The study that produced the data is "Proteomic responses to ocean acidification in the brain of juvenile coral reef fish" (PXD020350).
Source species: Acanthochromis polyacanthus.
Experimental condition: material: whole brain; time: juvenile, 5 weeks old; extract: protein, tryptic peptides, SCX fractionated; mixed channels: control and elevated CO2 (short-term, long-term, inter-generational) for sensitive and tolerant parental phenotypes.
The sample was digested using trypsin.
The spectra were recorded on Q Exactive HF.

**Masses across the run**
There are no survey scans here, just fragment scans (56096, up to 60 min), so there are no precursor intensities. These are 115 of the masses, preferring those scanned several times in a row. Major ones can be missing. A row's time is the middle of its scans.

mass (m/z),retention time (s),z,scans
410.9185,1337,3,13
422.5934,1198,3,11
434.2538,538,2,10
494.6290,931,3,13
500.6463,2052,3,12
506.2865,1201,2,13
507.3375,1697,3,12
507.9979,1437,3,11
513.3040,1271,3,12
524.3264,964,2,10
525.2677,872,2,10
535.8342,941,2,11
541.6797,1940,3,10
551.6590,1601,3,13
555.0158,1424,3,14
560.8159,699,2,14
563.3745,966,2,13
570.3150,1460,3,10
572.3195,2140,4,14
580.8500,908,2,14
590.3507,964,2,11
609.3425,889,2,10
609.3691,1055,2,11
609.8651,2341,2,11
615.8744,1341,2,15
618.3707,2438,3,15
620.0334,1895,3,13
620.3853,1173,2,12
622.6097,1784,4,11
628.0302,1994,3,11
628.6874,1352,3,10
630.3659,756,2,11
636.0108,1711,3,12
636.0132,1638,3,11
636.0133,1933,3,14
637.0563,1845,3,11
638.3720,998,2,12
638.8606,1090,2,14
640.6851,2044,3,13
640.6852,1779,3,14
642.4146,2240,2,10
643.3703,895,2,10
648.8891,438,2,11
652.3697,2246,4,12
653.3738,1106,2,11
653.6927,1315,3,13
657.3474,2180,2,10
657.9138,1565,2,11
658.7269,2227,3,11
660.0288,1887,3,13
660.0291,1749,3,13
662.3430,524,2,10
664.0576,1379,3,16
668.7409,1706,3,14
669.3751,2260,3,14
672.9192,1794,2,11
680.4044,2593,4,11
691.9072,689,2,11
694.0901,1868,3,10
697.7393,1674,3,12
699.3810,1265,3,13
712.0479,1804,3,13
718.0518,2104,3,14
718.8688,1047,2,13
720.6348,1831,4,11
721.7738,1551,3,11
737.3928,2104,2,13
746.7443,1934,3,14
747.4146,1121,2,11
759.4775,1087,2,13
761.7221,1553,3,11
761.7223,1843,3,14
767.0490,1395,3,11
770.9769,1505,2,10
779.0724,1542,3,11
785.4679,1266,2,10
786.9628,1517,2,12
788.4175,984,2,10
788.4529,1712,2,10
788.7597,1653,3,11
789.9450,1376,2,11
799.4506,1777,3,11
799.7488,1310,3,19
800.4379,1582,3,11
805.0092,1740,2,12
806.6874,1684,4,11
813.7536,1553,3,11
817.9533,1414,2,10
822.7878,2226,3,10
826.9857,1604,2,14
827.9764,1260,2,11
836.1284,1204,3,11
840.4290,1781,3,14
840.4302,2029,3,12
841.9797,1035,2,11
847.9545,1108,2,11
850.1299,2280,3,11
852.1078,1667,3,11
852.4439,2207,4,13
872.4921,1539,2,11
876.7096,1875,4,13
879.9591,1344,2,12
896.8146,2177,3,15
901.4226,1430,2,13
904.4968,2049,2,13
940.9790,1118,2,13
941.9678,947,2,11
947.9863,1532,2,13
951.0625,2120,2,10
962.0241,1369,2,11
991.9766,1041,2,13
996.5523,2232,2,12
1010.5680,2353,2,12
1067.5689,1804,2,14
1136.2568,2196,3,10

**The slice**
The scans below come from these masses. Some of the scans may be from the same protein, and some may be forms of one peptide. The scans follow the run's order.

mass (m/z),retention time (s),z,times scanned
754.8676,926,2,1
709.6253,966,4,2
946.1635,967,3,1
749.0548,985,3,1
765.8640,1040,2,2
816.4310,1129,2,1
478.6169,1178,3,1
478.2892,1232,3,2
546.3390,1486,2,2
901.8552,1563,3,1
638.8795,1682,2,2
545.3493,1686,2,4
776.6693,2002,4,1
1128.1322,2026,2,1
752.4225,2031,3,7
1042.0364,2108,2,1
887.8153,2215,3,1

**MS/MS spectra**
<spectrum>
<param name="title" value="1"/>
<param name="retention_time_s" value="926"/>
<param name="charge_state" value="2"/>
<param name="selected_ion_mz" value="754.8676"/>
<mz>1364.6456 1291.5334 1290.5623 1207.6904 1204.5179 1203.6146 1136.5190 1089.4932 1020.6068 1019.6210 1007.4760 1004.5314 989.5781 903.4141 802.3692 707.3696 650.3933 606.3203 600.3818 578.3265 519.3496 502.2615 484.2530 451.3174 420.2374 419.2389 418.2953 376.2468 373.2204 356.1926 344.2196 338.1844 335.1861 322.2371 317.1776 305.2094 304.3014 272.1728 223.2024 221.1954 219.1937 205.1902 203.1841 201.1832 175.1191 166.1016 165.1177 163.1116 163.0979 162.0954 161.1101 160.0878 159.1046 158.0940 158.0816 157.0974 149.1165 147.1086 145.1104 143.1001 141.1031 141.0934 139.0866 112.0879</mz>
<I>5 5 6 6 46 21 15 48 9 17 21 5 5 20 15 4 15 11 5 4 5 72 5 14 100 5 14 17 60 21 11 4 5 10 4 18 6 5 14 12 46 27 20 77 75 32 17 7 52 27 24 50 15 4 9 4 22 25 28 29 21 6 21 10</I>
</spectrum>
Fragment ions:
175.12  y1 +R
373.22  y3 +PT
502.26  y4 +E
802.37  y7 +GQD
903.41  y8 +T
1089.49  y9 +W
420.24  b1 +(+304.21)-D
606.32  b2 +W
707.37  b3 +T
1007.48  b6 +GQD
1136.52  b7 +E
158.09  y1-NH3
356.19  y3-NH3
484.25  y4-H2O
578.33  a2
112.09  R-NH3 immonium
Candidate: (+304.21)-DWTGQDEPTR
Reliability: firm
Next best: none
Protein: Protein 4.1-like (A0A3Q1GIK8)

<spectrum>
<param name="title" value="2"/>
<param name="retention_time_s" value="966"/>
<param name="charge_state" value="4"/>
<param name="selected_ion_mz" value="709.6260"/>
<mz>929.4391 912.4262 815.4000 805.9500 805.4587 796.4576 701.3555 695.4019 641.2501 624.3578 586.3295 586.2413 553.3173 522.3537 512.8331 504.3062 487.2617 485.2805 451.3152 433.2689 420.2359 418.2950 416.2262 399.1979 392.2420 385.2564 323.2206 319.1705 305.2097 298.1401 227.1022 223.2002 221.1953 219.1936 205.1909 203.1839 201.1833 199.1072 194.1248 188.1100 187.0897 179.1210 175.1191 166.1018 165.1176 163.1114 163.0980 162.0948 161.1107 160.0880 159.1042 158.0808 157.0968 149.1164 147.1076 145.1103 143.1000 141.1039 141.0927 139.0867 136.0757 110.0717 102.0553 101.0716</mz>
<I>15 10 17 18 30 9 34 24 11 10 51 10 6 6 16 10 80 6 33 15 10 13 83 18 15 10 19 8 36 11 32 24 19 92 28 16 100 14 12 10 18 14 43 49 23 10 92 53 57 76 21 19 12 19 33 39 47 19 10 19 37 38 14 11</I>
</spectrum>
Fragment ions:
175.12  y1 +R
319.17  y3 +GS
160.09  y3++
416.23  y4 +P
487.26  y5 +A
586.33  y6 +V
701.36  y7 +D
815.40  y8 +N
929.44  y9 +N
392.24  b1 +(+304.21)-S
512.83  b4++ +LSK(+304.21)
805.46  b10++
399.20  y4-NH3
912.43  y9-NH3
796.46  b10-H2O++
298.14  int. PEA
586.24  int. PSQASD
641.25  int. PEANND
101.07  Q immonium
102.06  E immonium
305.21  cleaved tag
Candidate: (+304.21)-SLSK(+304.21)PSQASDPEANNDVAPGSR
Reliability: good
Next best: none
Protein: Protein 4.1-like (A0A3Q1GIK8)

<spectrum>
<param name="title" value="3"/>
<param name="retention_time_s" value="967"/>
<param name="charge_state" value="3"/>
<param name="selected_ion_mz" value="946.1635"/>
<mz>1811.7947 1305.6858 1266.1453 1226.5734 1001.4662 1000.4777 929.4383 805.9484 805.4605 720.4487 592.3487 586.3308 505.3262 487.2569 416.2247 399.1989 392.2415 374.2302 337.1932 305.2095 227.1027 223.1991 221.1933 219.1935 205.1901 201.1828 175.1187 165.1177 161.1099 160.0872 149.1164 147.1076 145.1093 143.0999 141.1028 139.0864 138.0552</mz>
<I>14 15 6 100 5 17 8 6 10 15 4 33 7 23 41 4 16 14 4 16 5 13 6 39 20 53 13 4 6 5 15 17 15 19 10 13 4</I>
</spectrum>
Fragment ions:
175.12  y1 +R
160.09  y3++ +GS
416.22  y4 +P
487.26  y5 +A
586.33  y6 +V
929.44  y9 +NND
1000.48  y10 +A
1226.57  y12 +PE
1811.79  y18
392.24  b1 +(+304.21)-S
505.33  b2 +L
805.46  b10++
399.20  y4-NH3
227.10  int. PE
305.21  cleaved tag
Candidate: (+304.21)-SLSK(+304.21)PSQASDPEANNDVAPGSR isolated at M+1
Reliability: firm
Next best: none
Protein: Protein 4.1-like (A0A3Q1GIK8)

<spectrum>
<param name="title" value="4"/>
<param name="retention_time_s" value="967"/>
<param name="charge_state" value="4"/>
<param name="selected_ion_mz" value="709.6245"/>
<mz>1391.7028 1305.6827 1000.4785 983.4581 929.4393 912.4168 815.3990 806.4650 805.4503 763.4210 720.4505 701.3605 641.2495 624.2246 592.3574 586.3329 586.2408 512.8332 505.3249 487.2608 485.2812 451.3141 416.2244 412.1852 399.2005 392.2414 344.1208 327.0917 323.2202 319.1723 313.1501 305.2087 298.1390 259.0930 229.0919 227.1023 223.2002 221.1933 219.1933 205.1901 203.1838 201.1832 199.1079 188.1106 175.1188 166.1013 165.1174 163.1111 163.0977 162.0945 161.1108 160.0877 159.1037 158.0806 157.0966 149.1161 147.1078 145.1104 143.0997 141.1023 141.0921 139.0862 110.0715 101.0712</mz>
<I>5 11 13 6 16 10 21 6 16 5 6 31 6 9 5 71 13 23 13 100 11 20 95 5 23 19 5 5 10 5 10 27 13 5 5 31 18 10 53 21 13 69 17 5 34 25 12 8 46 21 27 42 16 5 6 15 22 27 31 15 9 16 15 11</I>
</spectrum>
The same precursor as scan 2 and at about the same time. The peaks in common include scan 2's y3, y3++, y4, y5, y6, y7, y8 and y9.
Fragment ions:
175.12  y1 +R
319.17  y3 +GS
160.09  y3++
416.22  y4 +P
487.26  y5 +A
586.33  y6 +V
701.36  y7 +D
815.40  y8 +N
929.44  y9 +N
1000.48  y10 +A
392.24  b1 +(+304.21)-S
505.32  b2 +L
592.36  b3 +S
512.83  b4++ +K(+304.21)
805.45  b10++
399.20  y4-NH3
912.42  y9-NH3
983.46  y10-NH3
199.11  int. PE-CO
227.10  int. PE
229.09  int. NN
298.14  int. PEA
313.15  int. PSQ
344.12  int. NND
412.19  int. PEAN
641.25  int. PEANND
101.07  Q immonium
Candidate: (+304.21)-SLSK(+304.21)PSQASDPEANNDVAPGSR
Reliability: firm
Next best: none
Protein: Protein 4.1-like (A0A3Q1GIK8)

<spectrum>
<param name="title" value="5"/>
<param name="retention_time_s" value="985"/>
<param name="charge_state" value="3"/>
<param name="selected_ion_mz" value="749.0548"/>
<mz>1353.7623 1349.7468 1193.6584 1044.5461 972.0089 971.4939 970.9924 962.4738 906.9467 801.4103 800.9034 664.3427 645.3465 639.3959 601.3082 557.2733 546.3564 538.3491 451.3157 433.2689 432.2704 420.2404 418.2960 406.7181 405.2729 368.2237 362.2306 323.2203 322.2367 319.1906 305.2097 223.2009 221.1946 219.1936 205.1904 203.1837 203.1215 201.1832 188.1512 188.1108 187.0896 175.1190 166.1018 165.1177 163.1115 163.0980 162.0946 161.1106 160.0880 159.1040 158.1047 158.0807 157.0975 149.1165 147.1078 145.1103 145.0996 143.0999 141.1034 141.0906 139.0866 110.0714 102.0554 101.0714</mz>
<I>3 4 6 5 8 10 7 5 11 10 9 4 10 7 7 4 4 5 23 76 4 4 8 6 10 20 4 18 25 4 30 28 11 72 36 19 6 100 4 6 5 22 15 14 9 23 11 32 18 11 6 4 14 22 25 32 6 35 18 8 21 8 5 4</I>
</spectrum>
Fragment ions:
451.32  y1 +K(+304.21)
538.35  y2 +S
639.40  y3 +T
1044.55  y6 +FEE
800.90  y11++
906.95  y13++ +PD
433.27  b1 +(+304.21)-Q
645.35  b3 +PD
601.31  b8++
405.27  a1
101.07  Q immonium
102.06  E immonium
305.21  cleaved tag
801.41  y11++ iso1
Candidate: (+304.21)-QPDVGREDFEETSK(+304.21)
Reliability: good
Next best: none
Protein: Protein 4.1-like (A0A3Q1GIK8)

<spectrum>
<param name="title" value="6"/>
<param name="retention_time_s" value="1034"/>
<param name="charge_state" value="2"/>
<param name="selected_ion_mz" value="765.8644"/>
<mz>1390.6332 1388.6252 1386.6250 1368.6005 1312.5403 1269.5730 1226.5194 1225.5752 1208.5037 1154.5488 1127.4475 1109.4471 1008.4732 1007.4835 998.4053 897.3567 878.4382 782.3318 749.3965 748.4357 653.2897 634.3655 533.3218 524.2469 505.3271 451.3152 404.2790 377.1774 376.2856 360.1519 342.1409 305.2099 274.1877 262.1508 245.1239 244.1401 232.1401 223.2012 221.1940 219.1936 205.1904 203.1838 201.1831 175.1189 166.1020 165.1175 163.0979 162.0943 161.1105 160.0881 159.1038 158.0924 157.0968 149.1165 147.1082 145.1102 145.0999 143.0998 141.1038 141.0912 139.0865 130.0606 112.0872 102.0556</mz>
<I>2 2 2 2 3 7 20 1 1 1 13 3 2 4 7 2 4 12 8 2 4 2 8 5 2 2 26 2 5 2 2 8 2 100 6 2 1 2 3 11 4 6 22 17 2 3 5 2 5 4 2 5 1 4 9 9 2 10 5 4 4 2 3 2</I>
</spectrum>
Fragment ions:
175.12  y1 +R
262.15  y2 +S
377.18  y3 +D
524.25  y4 +F
653.29  y5 +E
782.33  y6 +E
897.36  y7 +D
998.41  y8 +T
1127.45  y9 +E
404.28  b1 +(+304.21)-V
533.32  b2 +E
634.37  b3 +T
749.40  b4 +D
878.44  b5 +E
1007.48  b6 +E
1154.55  b7 +F
1269.57  b8 +D
158.09  y1-NH3
244.14  y2-H2O
245.12  y2-NH3
360.15  y3-NH3
1109.45  y9-H2O
376.29  a1
505.33  a2
102.06  E immonium
112.09  R-NH3 immonium
305.21  cleaved tag
Candidate: (+304.21)-VETDEEFDSR
Reliability: firm
Next best: none
Protein: a variant or close relative of Cytochrome c oxidase subunit 5A, mitochondrial (A0A3Q1GC69)

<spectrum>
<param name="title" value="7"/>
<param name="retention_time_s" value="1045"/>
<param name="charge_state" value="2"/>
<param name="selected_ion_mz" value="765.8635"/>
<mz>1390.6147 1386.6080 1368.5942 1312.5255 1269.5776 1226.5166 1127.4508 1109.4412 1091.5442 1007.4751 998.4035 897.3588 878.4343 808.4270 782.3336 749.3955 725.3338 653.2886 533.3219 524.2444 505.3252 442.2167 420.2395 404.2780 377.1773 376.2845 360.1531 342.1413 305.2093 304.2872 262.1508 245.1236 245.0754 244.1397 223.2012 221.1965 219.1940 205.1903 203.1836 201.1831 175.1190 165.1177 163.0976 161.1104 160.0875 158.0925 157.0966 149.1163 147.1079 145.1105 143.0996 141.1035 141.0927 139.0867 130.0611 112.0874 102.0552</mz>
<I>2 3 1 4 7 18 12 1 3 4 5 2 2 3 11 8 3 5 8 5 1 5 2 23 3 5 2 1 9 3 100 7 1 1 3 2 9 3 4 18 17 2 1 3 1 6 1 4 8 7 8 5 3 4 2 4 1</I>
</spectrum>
Same precursor as scan 6 and at about the same time. Recurring here: that scan's y2, y3, y4, y5, y6, y7, y8 and y9.
Fragment ions:
175.12  y1 +R
262.15  y2 +S
377.18  y3 +D
524.24  y4 +F
653.29  y5 +E
782.33  y6 +E
897.36  y7 +D
998.40  y8 +T
1127.45  y9 +E
404.28  b1 +(+304.21)-V
533.32  b2 +E
749.40  b4 +TD
878.43  b5 +E
1007.48  b6 +E
1269.58  b8 +FD
158.09  y1-NH3
244.14  y2-H2O
245.12  y2-NH3
360.15  y3-NH3
1109.44  y9-H2O
376.28  a1
505.33  a2
245.08  int. DE
102.06  E immonium
112.09  R-NH3 immonium
305.21  cleaved tag
Candidate: (+304.21)-VETDEEFDSR
Reliability: firm
Next best: none
Protein: a variant or close relative of Cytochrome c oxidase subunit 5A, mitochondrial (A0A3Q1GC69)

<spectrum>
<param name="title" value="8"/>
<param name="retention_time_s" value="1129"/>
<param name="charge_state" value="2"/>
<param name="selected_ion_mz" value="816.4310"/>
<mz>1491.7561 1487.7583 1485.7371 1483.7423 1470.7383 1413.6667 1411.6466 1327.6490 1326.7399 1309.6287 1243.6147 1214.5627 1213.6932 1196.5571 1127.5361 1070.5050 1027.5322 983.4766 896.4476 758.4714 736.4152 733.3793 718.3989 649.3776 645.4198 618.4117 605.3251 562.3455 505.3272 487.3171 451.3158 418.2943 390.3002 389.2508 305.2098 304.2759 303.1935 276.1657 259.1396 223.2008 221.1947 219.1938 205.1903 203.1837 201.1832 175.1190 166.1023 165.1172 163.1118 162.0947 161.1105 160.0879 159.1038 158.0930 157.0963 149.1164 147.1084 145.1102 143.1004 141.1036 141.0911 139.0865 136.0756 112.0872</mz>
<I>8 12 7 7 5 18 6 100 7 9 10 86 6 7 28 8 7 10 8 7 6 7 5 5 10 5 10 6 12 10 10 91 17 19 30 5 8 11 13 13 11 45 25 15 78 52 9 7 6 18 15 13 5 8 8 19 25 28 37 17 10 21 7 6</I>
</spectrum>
Fragment ions:
175.12  y1 +R
276.17  y2 +T
389.25  y3 +I
605.33  y5 +SE
733.38  y6 +Q
896.45  y7 +Y
983.48  y8 +S
1070.51  y9 +S
1127.54  y10 +G
1214.56  y11 +S
418.29  b1 +(+304.21)-L
505.33  b2 +S
562.35  b3 +G
649.38  b4 +S
736.42  b5 +S
1027.53  b7 +YQ
1243.61  b9 +SE
158.09  y1-NH3
259.14  y2-NH3
1196.56  y11-H2O
487.32  b2-H2O
718.40  b5-H2O
390.30  a1
112.09  R-NH3 immonium
136.08  Y immonium
305.21  cleaved tag
Candidate: (+304.21)-LSGSSYQSEITR
Reliability: firm
Next best: none
Protein: Protein 4.1-like (A0A3Q1GIK8)

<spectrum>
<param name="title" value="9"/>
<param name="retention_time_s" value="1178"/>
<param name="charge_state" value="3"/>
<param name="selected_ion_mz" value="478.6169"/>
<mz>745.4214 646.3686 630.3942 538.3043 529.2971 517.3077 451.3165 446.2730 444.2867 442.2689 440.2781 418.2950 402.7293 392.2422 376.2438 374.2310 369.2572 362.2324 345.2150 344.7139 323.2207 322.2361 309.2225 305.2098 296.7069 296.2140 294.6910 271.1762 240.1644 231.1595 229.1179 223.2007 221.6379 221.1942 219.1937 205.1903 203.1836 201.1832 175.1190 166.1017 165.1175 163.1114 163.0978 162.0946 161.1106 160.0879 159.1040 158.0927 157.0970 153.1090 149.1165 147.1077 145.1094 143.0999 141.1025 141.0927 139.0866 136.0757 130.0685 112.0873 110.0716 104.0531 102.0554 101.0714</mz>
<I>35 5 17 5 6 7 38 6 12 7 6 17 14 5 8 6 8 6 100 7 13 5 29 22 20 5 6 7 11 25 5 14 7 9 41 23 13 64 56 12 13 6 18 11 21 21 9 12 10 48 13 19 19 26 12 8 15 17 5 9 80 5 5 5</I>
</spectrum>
Fragment ions:
175.12  y1 +R
446.27  y4 +SAI
517.31  y5 +A
630.39  y6 +L
745.42  y7 +D
231.16  b1++ +(+304.21)-R
345.22  b3++ +LN(+0.98)
402.73  b4++ +D
538.30  b7++ +LAS
158.09  y1-NH3
271.18  y2-NH3
529.30  b7-H2O++
112.09  R-NH3 immonium
305.21  cleaved tag
Candidate: (+304.21)-RLN(+0.98)DLASAIR
Reliability: firm
Next best: none
Protein: Cytochrome c oxidase subunit 5A, mitochondrial (A0A3Q1GC69)

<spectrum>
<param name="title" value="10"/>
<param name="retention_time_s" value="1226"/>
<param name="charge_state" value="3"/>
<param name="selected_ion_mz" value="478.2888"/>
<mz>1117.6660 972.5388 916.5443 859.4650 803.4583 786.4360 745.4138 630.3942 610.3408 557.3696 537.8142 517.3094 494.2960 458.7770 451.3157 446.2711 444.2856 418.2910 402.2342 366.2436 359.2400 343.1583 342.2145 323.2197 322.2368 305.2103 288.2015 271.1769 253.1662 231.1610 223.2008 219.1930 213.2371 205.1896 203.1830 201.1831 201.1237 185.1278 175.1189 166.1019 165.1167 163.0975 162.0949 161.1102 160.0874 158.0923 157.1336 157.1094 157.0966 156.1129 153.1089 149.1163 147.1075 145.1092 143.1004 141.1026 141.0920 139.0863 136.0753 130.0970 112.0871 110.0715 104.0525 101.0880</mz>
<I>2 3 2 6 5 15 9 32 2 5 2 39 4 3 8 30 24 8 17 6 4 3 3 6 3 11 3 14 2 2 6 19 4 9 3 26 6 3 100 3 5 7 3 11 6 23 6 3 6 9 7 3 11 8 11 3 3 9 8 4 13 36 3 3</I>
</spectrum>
Compared with scan 9, this peptide measures about 0.98 Da lighter. Shared peaks include scan 9's b1++, y1, y4, y5, y6 and y7. Shifted by that mass, divided by the ion's charge: scan 9's b4++ to 402.23, b7++ to 537.81.
Fragment ions:
175.12  y1 +R
288.20  y2 +I
359.24  y3 +A
446.27  y4 +S
517.31  y5 +A
630.39  y6 +L
745.41  y7 +D
859.47  y8 +N
972.54  y9 +L
231.16  b1++ +(+304.21)-R
803.46  b4 +LND
402.23  b4++
916.54  b5 +L
458.78  b5++
494.30  b6++ +A
537.81  b7++ +S
157.11  y1-H2O
158.09  y1-NH3
271.18  y2-NH3
342.21  y3-NH3
557.37  b2-NH3
786.44  b4-NH3
157.13  int. LA-CO
185.13  int. LA
343.16  int. LND
112.09  R-NH3 immonium
305.21  cleaved tag
Candidate: (+304.21)-RLNDLASAIR
Reliability: firm
Next best: none
Protein: Cytochrome c oxidase subunit 5A, mitochondrial (A0A3Q1GC69)

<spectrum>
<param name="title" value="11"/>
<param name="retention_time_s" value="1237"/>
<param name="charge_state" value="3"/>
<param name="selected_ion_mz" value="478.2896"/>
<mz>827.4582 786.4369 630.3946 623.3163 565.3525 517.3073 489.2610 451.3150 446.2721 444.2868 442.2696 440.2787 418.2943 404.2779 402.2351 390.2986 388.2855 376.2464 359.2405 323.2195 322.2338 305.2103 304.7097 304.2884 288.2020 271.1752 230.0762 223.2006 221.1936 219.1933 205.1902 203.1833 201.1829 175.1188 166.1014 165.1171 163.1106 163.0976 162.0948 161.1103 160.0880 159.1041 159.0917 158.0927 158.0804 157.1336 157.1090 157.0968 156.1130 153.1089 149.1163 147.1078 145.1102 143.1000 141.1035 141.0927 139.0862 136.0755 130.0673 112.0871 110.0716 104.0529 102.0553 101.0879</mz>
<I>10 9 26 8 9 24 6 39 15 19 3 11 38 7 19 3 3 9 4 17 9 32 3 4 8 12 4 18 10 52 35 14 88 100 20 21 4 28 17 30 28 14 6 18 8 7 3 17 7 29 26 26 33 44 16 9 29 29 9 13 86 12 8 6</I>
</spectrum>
The same precursor as scan 10 and at about the same time. Shared peaks include scan 10's b4++, y1, y2, y3, y4, y5 and y6.
Fragment ions:
175.12  y1 +R
288.20  y2 +I
359.24  y3 +A
446.27  y4 +S
517.31  y5 +A
630.39  y6 +L
402.24  b4++
157.11  y1-H2O
158.09  y1-NH3
271.18  y2-NH3
786.44  b4-NH3
112.09  R-NH3 immonium
305.21  cleaved tag
Candidate: (+304.21)-RLNDLASAIR
Reliability: firm
Next best: none
Protein: Cytochrome c oxidase subunit 5A, mitochondrial (A0A3Q1GC69)

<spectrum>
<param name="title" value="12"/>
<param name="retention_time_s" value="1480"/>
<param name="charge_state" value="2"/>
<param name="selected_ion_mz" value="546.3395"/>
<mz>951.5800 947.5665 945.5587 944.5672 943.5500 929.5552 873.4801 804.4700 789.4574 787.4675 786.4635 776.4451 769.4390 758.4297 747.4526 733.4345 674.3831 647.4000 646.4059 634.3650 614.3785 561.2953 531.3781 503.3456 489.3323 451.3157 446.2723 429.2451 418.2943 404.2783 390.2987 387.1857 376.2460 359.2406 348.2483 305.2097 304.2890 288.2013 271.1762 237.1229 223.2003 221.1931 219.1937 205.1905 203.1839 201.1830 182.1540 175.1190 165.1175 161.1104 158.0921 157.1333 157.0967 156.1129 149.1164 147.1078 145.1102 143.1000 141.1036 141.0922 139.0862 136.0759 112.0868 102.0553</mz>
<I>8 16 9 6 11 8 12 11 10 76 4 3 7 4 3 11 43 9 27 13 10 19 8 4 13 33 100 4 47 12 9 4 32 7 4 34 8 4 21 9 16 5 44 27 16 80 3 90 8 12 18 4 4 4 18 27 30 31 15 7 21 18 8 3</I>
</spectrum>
Fragment ions:
175.12  y1 +R
288.20  y2 +L
359.24  y3 +A
446.27  y4 +S
561.30  y5 +D
674.38  y6 +L
418.29  b1 +(+304.21)-I
531.38  b2 +L
646.41  b3 +D
733.43  b4 +S
804.47  b5 +A
158.09  y1-NH3
271.18  y2-NH3
429.25  y4-NH3
786.46  b5-H2O
390.30  a1
387.19  int. LDSA
112.09  R-NH3 immonium
305.21  cleaved tag
Candidate: (+304.21)-ILDSALR
Reliability: firm
Next best: none
Protein: a variant or close relative of Cytochrome c oxidase subunit 5A, mitochondrial (A0A3Q1GC69)

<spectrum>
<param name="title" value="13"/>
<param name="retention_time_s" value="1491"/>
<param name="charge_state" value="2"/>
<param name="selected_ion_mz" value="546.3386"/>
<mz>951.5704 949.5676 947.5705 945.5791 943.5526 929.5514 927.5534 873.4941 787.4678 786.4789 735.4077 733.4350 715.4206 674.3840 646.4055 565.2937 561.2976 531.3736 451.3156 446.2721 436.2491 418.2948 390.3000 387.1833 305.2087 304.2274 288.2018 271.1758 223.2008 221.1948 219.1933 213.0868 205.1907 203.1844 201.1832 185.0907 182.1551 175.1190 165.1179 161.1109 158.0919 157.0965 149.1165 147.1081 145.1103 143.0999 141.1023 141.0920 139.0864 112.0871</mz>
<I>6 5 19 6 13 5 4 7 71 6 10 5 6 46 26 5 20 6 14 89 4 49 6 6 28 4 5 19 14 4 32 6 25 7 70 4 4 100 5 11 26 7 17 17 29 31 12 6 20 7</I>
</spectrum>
Same precursor as scan 12 and at about the same time. Shared peaks include that scan's b2, b3, b4, y1, y2, y4, y5 and y6.
Fragment ions:
175.12  y1 +R
288.20  y2 +L
446.27  y4 +SA
561.30  y5 +D
674.38  y6 +L
418.29  b1 +(+304.21)-I
531.37  b2 +L
646.41  b3 +D
733.44  b4 +S
158.09  y1-NH3
271.18  y2-NH3
715.42  b4-H2O
786.48  b5-H2O
390.30  a1
387.18  int. LDSA
112.09  R-NH3 immonium
Candidate: (+304.21)-ILDSALR
Reliability: firm
Next best: none
Protein: a variant or close relative of Cytochrome c oxidase subunit 5A, mitochondrial (A0A3Q1GC69)

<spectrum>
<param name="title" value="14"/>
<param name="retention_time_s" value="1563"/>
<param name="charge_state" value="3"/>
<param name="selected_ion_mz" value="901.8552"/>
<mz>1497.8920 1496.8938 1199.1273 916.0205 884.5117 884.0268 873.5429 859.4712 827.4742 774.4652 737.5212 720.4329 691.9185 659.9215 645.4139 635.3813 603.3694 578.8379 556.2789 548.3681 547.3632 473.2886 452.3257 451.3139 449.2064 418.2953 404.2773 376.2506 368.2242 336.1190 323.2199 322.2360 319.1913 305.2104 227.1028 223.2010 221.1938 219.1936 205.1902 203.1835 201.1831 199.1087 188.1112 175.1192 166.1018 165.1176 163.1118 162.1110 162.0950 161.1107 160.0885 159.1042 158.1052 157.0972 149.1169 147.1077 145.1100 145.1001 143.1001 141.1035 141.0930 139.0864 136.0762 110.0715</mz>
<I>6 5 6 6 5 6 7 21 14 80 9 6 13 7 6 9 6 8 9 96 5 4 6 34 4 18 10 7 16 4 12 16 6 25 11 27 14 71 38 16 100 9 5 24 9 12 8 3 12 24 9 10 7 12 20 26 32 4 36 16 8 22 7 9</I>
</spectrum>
Fragment ions:
451.31  y1 +K(+304.21)
548.37  y2 +P
774.47  y4 +PE
873.54  y5 +V
737.52  b1 +(+304.21)-K(+304.21)
578.84  b5++
635.38  b6++ +L
691.92  b7++ +I
720.43  b8++ +G
859.47  b10++ +YD
916.02  b11++ +L
336.12  int. GYD
449.21  int. IGYD
136.08  Y immonium
Candidate: (+304.21)-K(+304.21)GM(+15.99)NTLIGYDLVPEPK(+304.21)
Reliability: firm
Next best: none
Protein: Cytochrome c oxidase subunit 5A, mitochondrial (A0A3Q1GC69)

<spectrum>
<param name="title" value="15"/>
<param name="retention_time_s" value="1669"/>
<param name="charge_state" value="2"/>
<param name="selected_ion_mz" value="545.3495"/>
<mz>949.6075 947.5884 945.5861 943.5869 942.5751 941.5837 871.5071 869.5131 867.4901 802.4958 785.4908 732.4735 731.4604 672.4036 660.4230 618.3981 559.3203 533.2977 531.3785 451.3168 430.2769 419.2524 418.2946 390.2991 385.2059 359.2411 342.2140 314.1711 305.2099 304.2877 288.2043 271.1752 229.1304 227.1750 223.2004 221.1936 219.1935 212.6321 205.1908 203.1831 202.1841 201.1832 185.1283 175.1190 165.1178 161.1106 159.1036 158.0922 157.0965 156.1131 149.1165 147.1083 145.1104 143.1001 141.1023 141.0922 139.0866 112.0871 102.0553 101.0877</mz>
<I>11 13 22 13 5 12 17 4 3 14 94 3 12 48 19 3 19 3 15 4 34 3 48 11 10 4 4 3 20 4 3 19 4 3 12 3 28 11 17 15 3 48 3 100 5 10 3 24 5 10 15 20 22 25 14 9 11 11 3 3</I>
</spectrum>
Fragment ions:
175.12  y1 +R
288.20  y2 +L
359.24  y3 +A
430.28  y4 +A
559.32  y5 +E
672.40  y6 +L
418.29  b1 +(+304.21)-I
531.38  b2 +L
660.42  b3 +E
731.46  b4 +A
802.50  b5 +A
158.09  y1-NH3
271.18  y2-NH3
342.21  y3-NH3
390.30  a1
185.13  int. AL
314.17  int. LEA
385.21  int. LEAA
102.06  E immonium
112.09  R-NH3 immonium
305.21  cleaved tag
Candidate: (+304.21)-ILEAALR
Reliability: good
Next best: none
Protein: Cytochrome c oxidase subunit 5A, mitochondrial (A0A3Q1GC69)

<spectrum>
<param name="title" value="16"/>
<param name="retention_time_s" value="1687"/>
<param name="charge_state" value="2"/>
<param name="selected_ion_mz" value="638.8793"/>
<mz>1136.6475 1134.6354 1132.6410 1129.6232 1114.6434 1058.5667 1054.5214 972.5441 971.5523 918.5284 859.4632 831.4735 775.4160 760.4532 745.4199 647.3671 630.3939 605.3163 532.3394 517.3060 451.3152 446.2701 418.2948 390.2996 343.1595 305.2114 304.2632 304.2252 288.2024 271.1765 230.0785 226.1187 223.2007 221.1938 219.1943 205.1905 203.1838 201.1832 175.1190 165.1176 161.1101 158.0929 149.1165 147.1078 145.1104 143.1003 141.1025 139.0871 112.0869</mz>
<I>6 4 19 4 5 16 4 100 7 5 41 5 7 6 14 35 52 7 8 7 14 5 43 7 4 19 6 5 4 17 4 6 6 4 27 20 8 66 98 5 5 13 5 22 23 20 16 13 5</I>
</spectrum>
Against scan 10, the neutral mass is about 156.10 Da lighter. Recurring here: that scan's y1, y2, y4, y5, y6, y7 and y8. Shifted by that mass: that scan's b4 to 647.37 (b3 here), b5 to 760.45 (b4 here).
Fragment ions:
175.12  y1 +R
288.20  y2 +I
446.27  y4 +SA
517.31  y5 +A
630.39  y6 +L
745.42  y7 +D
859.46  y8 +N
418.29  b1 +(+304.21)-L
532.34  b2 +N
647.37  b3 +D
760.45  b4 +L
918.53  b6 +AS
158.09  y1-NH3
271.18  y2-NH3
971.55  b7-H2O
390.30  a1
230.08  int. ND
343.16  int. NDL
112.09  R-NH3 immonium
305.21  cleaved tag
Candidate: (+304.21)-LNDLASAIR
Reliability: firm
Next best: none
Protein: Cytochrome c oxidase subunit 5A, mitochondrial (A0A3Q1GC69)

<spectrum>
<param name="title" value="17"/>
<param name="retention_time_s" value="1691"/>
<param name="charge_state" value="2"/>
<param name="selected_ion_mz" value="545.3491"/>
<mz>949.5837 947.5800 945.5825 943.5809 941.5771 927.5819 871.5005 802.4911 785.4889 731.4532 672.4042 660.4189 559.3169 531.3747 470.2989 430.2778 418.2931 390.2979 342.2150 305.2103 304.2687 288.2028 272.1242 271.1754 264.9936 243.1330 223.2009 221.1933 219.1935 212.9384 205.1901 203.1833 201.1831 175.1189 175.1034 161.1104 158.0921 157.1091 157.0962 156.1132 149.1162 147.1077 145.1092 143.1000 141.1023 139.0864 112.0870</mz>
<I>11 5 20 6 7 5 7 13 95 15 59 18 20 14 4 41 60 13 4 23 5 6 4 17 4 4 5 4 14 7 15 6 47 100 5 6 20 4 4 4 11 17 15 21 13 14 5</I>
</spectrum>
The same precursor as scan 15 and at about the same time. The peaks in common include scan 15's b3, b4, b5, y1, y2, y4, y5 and y6.
Fragment ions:
175.12  y1 +R
288.20  y2 +L
430.28  y4 +AA
559.32  y5 +E
672.40  y6 +L
418.29  b1 +(+304.21)-I
531.37  b2 +L
660.42  b3 +E
731.45  b4 +A
802.49  b5 +A
157.11  y1-H2O
158.09  y1-NH3
271.18  y2-NH3
342.22  y3-NH3
390.30  a1
243.13  int. LE
272.12  int. EAA
112.09  R-NH3 immonium
305.21  cleaved tag
Candidate: (+304.21)-ILEAALR
Reliability: good
Next best: none
Protein: Cytochrome c oxidase subunit 5A, mitochondrial (A0A3Q1GC69)

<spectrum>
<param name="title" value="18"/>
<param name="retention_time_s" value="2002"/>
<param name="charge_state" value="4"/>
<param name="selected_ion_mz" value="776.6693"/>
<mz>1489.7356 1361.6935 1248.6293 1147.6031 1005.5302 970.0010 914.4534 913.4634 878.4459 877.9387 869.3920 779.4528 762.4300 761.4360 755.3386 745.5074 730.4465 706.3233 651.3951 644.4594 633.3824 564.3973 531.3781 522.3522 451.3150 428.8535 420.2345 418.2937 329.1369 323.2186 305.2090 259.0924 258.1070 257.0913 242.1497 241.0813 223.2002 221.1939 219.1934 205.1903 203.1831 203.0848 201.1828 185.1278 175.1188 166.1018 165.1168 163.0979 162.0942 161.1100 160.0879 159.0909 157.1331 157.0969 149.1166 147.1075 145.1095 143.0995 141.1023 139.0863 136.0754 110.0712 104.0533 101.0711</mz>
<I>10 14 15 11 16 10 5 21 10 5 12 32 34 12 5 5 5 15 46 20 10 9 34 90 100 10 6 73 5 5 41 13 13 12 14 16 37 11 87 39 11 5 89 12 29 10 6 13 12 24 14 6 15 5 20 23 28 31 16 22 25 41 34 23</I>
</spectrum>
Fragment ions:
451.32  y1 +K(+304.21)
522.35  y2 +A
651.40  y3 +E
779.45  y4 +Q
418.29  b1 +(+304.21)-I
531.38  b2 +I
644.46  b3 +I
745.51  b4 +T
1147.60  b8
1361.69  b10 +VD
877.94  b13++ +QHQ
913.46  b14++ +A
970.00  b15++ +L
1005.53  b16++ +A
633.38  y3-H2O
761.44  y4-H2O
762.43  y4-NH3
157.13  int. AL-CO
185.13  int. AL
203.08  int. AM
242.15  int. IQ
258.11  int. QE
101.07  Q immonium
104.05  M immonium
110.07  H immonium
305.21  cleaved tag
878.45  b13++ iso1
Candidate: (+304.21)-IIITGDDDVDQHQALAMAIQEAK(+304.21)
Reliability: firm
Next best: none
Protein: Protein 4.1-like (A0A3Q1GIK8)

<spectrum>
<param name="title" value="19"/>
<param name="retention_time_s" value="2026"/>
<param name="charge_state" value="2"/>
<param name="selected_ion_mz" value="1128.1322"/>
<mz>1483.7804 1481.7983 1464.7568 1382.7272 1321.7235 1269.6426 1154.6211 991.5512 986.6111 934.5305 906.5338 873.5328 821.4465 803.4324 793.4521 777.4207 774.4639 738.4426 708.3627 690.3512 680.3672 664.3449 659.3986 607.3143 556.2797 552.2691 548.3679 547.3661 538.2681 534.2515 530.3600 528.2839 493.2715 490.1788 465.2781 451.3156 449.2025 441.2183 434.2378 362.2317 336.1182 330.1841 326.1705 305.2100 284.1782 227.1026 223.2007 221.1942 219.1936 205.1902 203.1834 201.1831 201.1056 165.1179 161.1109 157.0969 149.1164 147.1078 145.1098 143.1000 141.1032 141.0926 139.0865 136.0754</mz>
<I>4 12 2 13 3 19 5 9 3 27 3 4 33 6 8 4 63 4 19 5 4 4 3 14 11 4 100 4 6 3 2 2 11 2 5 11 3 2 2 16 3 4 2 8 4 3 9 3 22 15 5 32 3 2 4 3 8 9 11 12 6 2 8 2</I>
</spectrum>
Against scan 14, this peptide measures about 448.29 Da lighter. Shared peaks include scan 14's y1, y2, y4 and y5.
Fragment ions:
451.32  y1 +K(+304.21)
548.37  y2 +P
774.46  y4 +PE
873.53  y5 +V
986.61  y6 +L
1321.72  y9 +GYD
362.23  b1 +(+304.21)-G
493.27  b2 +M
607.31  b3 +N
708.36  b4 +T
821.45  b5 +L
934.53  b6 +I
991.55  b7 +G
1154.62  b8 +Y
1269.64  b9 +D
1382.73  b10 +L
1481.80  b11 +V
530.36  y2-H2O
659.40  y3-H2O
690.35  b4-H2O
803.43  b5-H2O
1464.76  b11-NH3
465.28  a2
680.37  a4
793.45  a5
906.53  a6
227.10  int. PE
326.17  int. VPE
336.12  int. GYD
449.20  int. IGYD
136.08  Y immonium
305.21  cleaved tag
Candidate: (+304.21)-GMNTLIGYDLVPEPK(+304.21)
Reliability: firm
Next best: none
Protein: Cytochrome c oxidase subunit 5A, mitochondrial (A0A3Q1GC69)

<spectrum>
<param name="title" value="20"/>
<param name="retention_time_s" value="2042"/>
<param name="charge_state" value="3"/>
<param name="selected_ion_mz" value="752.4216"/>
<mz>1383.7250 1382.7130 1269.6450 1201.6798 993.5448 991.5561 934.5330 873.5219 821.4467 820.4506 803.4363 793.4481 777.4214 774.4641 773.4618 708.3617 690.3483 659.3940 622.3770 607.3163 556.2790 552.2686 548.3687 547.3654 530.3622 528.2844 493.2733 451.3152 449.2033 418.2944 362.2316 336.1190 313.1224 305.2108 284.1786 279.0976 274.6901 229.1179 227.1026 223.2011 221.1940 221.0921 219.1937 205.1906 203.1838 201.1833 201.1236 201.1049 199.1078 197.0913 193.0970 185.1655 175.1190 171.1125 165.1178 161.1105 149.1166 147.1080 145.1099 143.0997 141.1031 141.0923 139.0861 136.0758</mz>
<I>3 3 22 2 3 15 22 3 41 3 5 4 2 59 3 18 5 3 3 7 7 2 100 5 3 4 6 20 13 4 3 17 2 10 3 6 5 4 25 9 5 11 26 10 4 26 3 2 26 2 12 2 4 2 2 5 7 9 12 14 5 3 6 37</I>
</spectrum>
Same neutral mass as scan 19, at another charge and at about the same time. The peaks in common include scan 19's b6, b7, b9, b10, y1, y2, y4 and y5.
Fragment ions:
451.32  y1 +K(+304.21)
548.37  y2 +P
274.69  y2++
774.46  y4 +PE
873.52  y5 +V
362.23  b1 +(+304.21)-G
493.27  b2 +M
607.32  b3 +N
708.36  b4 +T
821.45  b5 +L
934.53  b6 +I
991.56  b7 +G
1269.65  b9 +YD
1382.71  b10 +L
530.36  y2-H2O
659.39  y3-H2O
690.35  b4-H2O
803.44  b5-H2O
793.45  a5
171.11  int. IG
193.10  int. GY-CO
199.11  int. PE-CO
201.12  int. DL-CO
221.09  int. GY
227.10  int. PE
229.12  int. DL
279.10  int. YD
336.12  int. GYD
449.20  int. IGYD
136.08  Y immonium
305.21  cleaved tag
1383.73  b10 iso1
Candidate: (+304.21)-GMNTLIGYDLVPEPK(+304.21)
Reliability: firm
Next best: none
Protein: Cytochrome c oxidase subunit 5A, mitochondrial (A0A3Q1GC69)

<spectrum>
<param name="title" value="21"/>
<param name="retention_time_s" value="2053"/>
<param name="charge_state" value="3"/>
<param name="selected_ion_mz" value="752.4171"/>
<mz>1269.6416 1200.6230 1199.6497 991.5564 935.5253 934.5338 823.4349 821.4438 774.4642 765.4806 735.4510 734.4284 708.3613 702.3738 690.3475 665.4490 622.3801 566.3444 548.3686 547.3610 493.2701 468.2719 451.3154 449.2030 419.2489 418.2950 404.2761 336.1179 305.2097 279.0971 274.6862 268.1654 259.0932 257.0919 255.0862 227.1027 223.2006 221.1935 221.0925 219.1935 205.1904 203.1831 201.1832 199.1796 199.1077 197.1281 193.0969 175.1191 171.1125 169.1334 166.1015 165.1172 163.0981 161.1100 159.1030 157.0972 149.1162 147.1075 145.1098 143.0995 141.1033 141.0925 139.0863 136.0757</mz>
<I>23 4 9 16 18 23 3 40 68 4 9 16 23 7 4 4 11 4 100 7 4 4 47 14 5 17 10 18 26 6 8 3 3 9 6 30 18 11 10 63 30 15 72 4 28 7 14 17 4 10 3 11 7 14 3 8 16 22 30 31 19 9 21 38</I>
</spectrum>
Same precursor as scan 20 and at about the same time. Recurring here: scan 20's b5, b6, b7, b9, y1, y2, y2++ and y4.
Fragment ions:
451.32  y1 +K(+304.21)
548.37  y2 +P
274.69  y2++
774.46  y4 +PE
493.27  b2 +(+304.21)-GM
708.36  b4 +NT
821.44  b5 +L
934.53  b6 +I
991.56  b7 +G
1269.64  b9 +YD
690.35  b4-H2O
336.12  int. GYD
449.20  int. IGYD
136.08  Y immonium
305.21  cleaved tag
Candidate: (+304.21)-GMNTLIGYDLVPEPK(+304.21)
Reliability: good
Next best: none
Protein: Cytochrome c oxidase subunit 5A, mitochondrial (A0A3Q1GC69)

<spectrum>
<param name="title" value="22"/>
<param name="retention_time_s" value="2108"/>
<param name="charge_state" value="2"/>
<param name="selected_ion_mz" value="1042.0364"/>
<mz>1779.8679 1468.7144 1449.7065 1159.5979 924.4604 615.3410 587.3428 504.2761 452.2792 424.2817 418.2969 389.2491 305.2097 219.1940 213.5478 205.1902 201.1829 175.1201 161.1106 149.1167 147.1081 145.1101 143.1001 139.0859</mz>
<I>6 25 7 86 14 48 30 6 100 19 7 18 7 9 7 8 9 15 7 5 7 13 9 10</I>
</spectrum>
Fragment ions:
175.12  y1 +R
389.25  y3 +IT
504.28  y4 +D
1159.60  y10
1468.71  y13 +PPD
452.28  b1 +(+304.21)-F
615.34  b2 +Y
924.46  b5 +PPD
424.28  a1
587.34  a2
305.21  cleaved tag
Candidate: (+304.21)-FYPPDPSQLTEDITR
Reliability: good
Next best: none
Protein: Protein 4.1-like (A0A3Q1GIK8)

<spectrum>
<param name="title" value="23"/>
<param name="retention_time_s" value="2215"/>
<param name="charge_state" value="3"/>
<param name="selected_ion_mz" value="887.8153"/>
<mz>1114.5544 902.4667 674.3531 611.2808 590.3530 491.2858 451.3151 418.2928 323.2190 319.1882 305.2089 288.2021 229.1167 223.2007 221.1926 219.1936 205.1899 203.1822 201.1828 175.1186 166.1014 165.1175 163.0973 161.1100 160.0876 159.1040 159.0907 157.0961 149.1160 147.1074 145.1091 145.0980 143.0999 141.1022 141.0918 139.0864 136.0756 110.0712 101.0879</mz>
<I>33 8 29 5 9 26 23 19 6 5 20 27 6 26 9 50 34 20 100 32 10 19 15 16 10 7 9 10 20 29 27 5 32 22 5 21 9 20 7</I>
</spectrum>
Fragment ions:
175.12  y1 +R
288.20  y2 +L
674.35  y5 +AWE
902.47  y7 +ID
1114.55  y9 +PD
491.29  b1 +(+304.21)-W
590.35  b2 +V
136.08  Y immonium
159.09  W immonium
305.21  cleaved tag
Candidate: (+304.21)-WVTYFNK(+304.21)PDIDAWELR
Reliability: good
Next best: none
Protein: Cytochrome c oxidase subunit 5A, mitochondrial (A0A3Q1GC69)

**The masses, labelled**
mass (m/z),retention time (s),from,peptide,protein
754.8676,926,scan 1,(+304.21)-DWTGQDEPTR,Protein 4.1-like (A0A3Q1GIK8)
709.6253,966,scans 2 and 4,(+304.21)-SLSK(+304.21)PSQASDPEANNDVAPGSR,Protein 4.1-like (A0A3Q1GIK8)
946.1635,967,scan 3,(+304.21)-SLSK(+304.21)PSQASDPEANNDVAPGSR isolated at M+1,Protein 4.1-like (A0A3Q1GIK8)
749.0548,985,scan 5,(+304.21)-QPDVGREDFEETSK(+304.21),Protein 4.1-like (A0A3Q1GIK8)
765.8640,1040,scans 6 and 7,(+304.21)-VETDEEFDSR,"a variant or close relative of Cytochrome c oxidase subunit 5A, mitochondrial (A0A3Q1GC69)"
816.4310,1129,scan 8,(+304.21)-LSGSSYQSEITR,Protein 4.1-like (A0A3Q1GIK8)
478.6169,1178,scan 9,(+304.21)-RLN(+0.98)DLASAIR,"Cytochrome c oxidase subunit 5A, mitochondrial (A0A3Q1GC69)"
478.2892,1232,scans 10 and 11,(+304.21)-RLNDLASAIR,"Cytochrome c oxidase subunit 5A, mitochondrial (A0A3Q1GC69)"
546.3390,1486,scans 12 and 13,(+304.21)-ILDSALR,"a variant or close relative of Cytochrome c oxidase subunit 5A, mitochondrial (A0A3Q1GC69)"
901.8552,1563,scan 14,(+304.21)-K(+304.21)GM(+15.99)NTLIGYDLVPEPK(+304.21),"Cytochrome c oxidase subunit 5A, mitochondrial (A0A3Q1GC69)"
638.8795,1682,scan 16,(+304.21)-LNDLASAIR,"Cytochrome c oxidase subunit 5A, mitochondrial (A0A3Q1GC69)"
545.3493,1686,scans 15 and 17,(+304.21)-ILEAALR,"Cytochrome c oxidase subunit 5A, mitochondrial (A0A3Q1GC69)"
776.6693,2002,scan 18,(+304.21)-IIITGDDDVDQHQALAMAIQEAK(+304.21),Protein 4.1-like (A0A3Q1GIK8)
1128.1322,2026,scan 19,(+304.21)-GMNTLIGYDLVPEPK(+304.21),"Cytochrome c oxidase subunit 5A, mitochondrial (A0A3Q1GC69)"
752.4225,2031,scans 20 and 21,(+304.21)-GMNTLIGYDLVPEPK(+304.21),"Cytochrome c oxidase subunit 5A, mitochondrial (A0A3Q1GC69)"
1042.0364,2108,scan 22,(+304.21)-FYPPDPSQLTEDITR,Protein 4.1-like (A0A3Q1GIK8)
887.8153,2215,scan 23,(+304.21)-WVTYFNK(+304.21)PDIDAWELR,"Cytochrome c oxidase subunit 5A, mitochondrial (A0A3Q1GC69)"

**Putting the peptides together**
- Scans 1, 2, 3, 4, 5, 8, 18 and 22: 6 peptides of Protein 4.1-like (A0A3Q1GIK8). These scans cover residues 130-144, 671-692, 889-900, 919-928, 1131-1144 and 1281-1303 of its 1333 residues.
- Scans 6, 7, 9, 10, 11, 12, 13, 14, 15, 16, 17, 19, 20, 21 and 23: 8 peptides of Cytochrome c oxidase subunit 5A, mitochondrial (A0A3Q1GC69) or of its close relatives.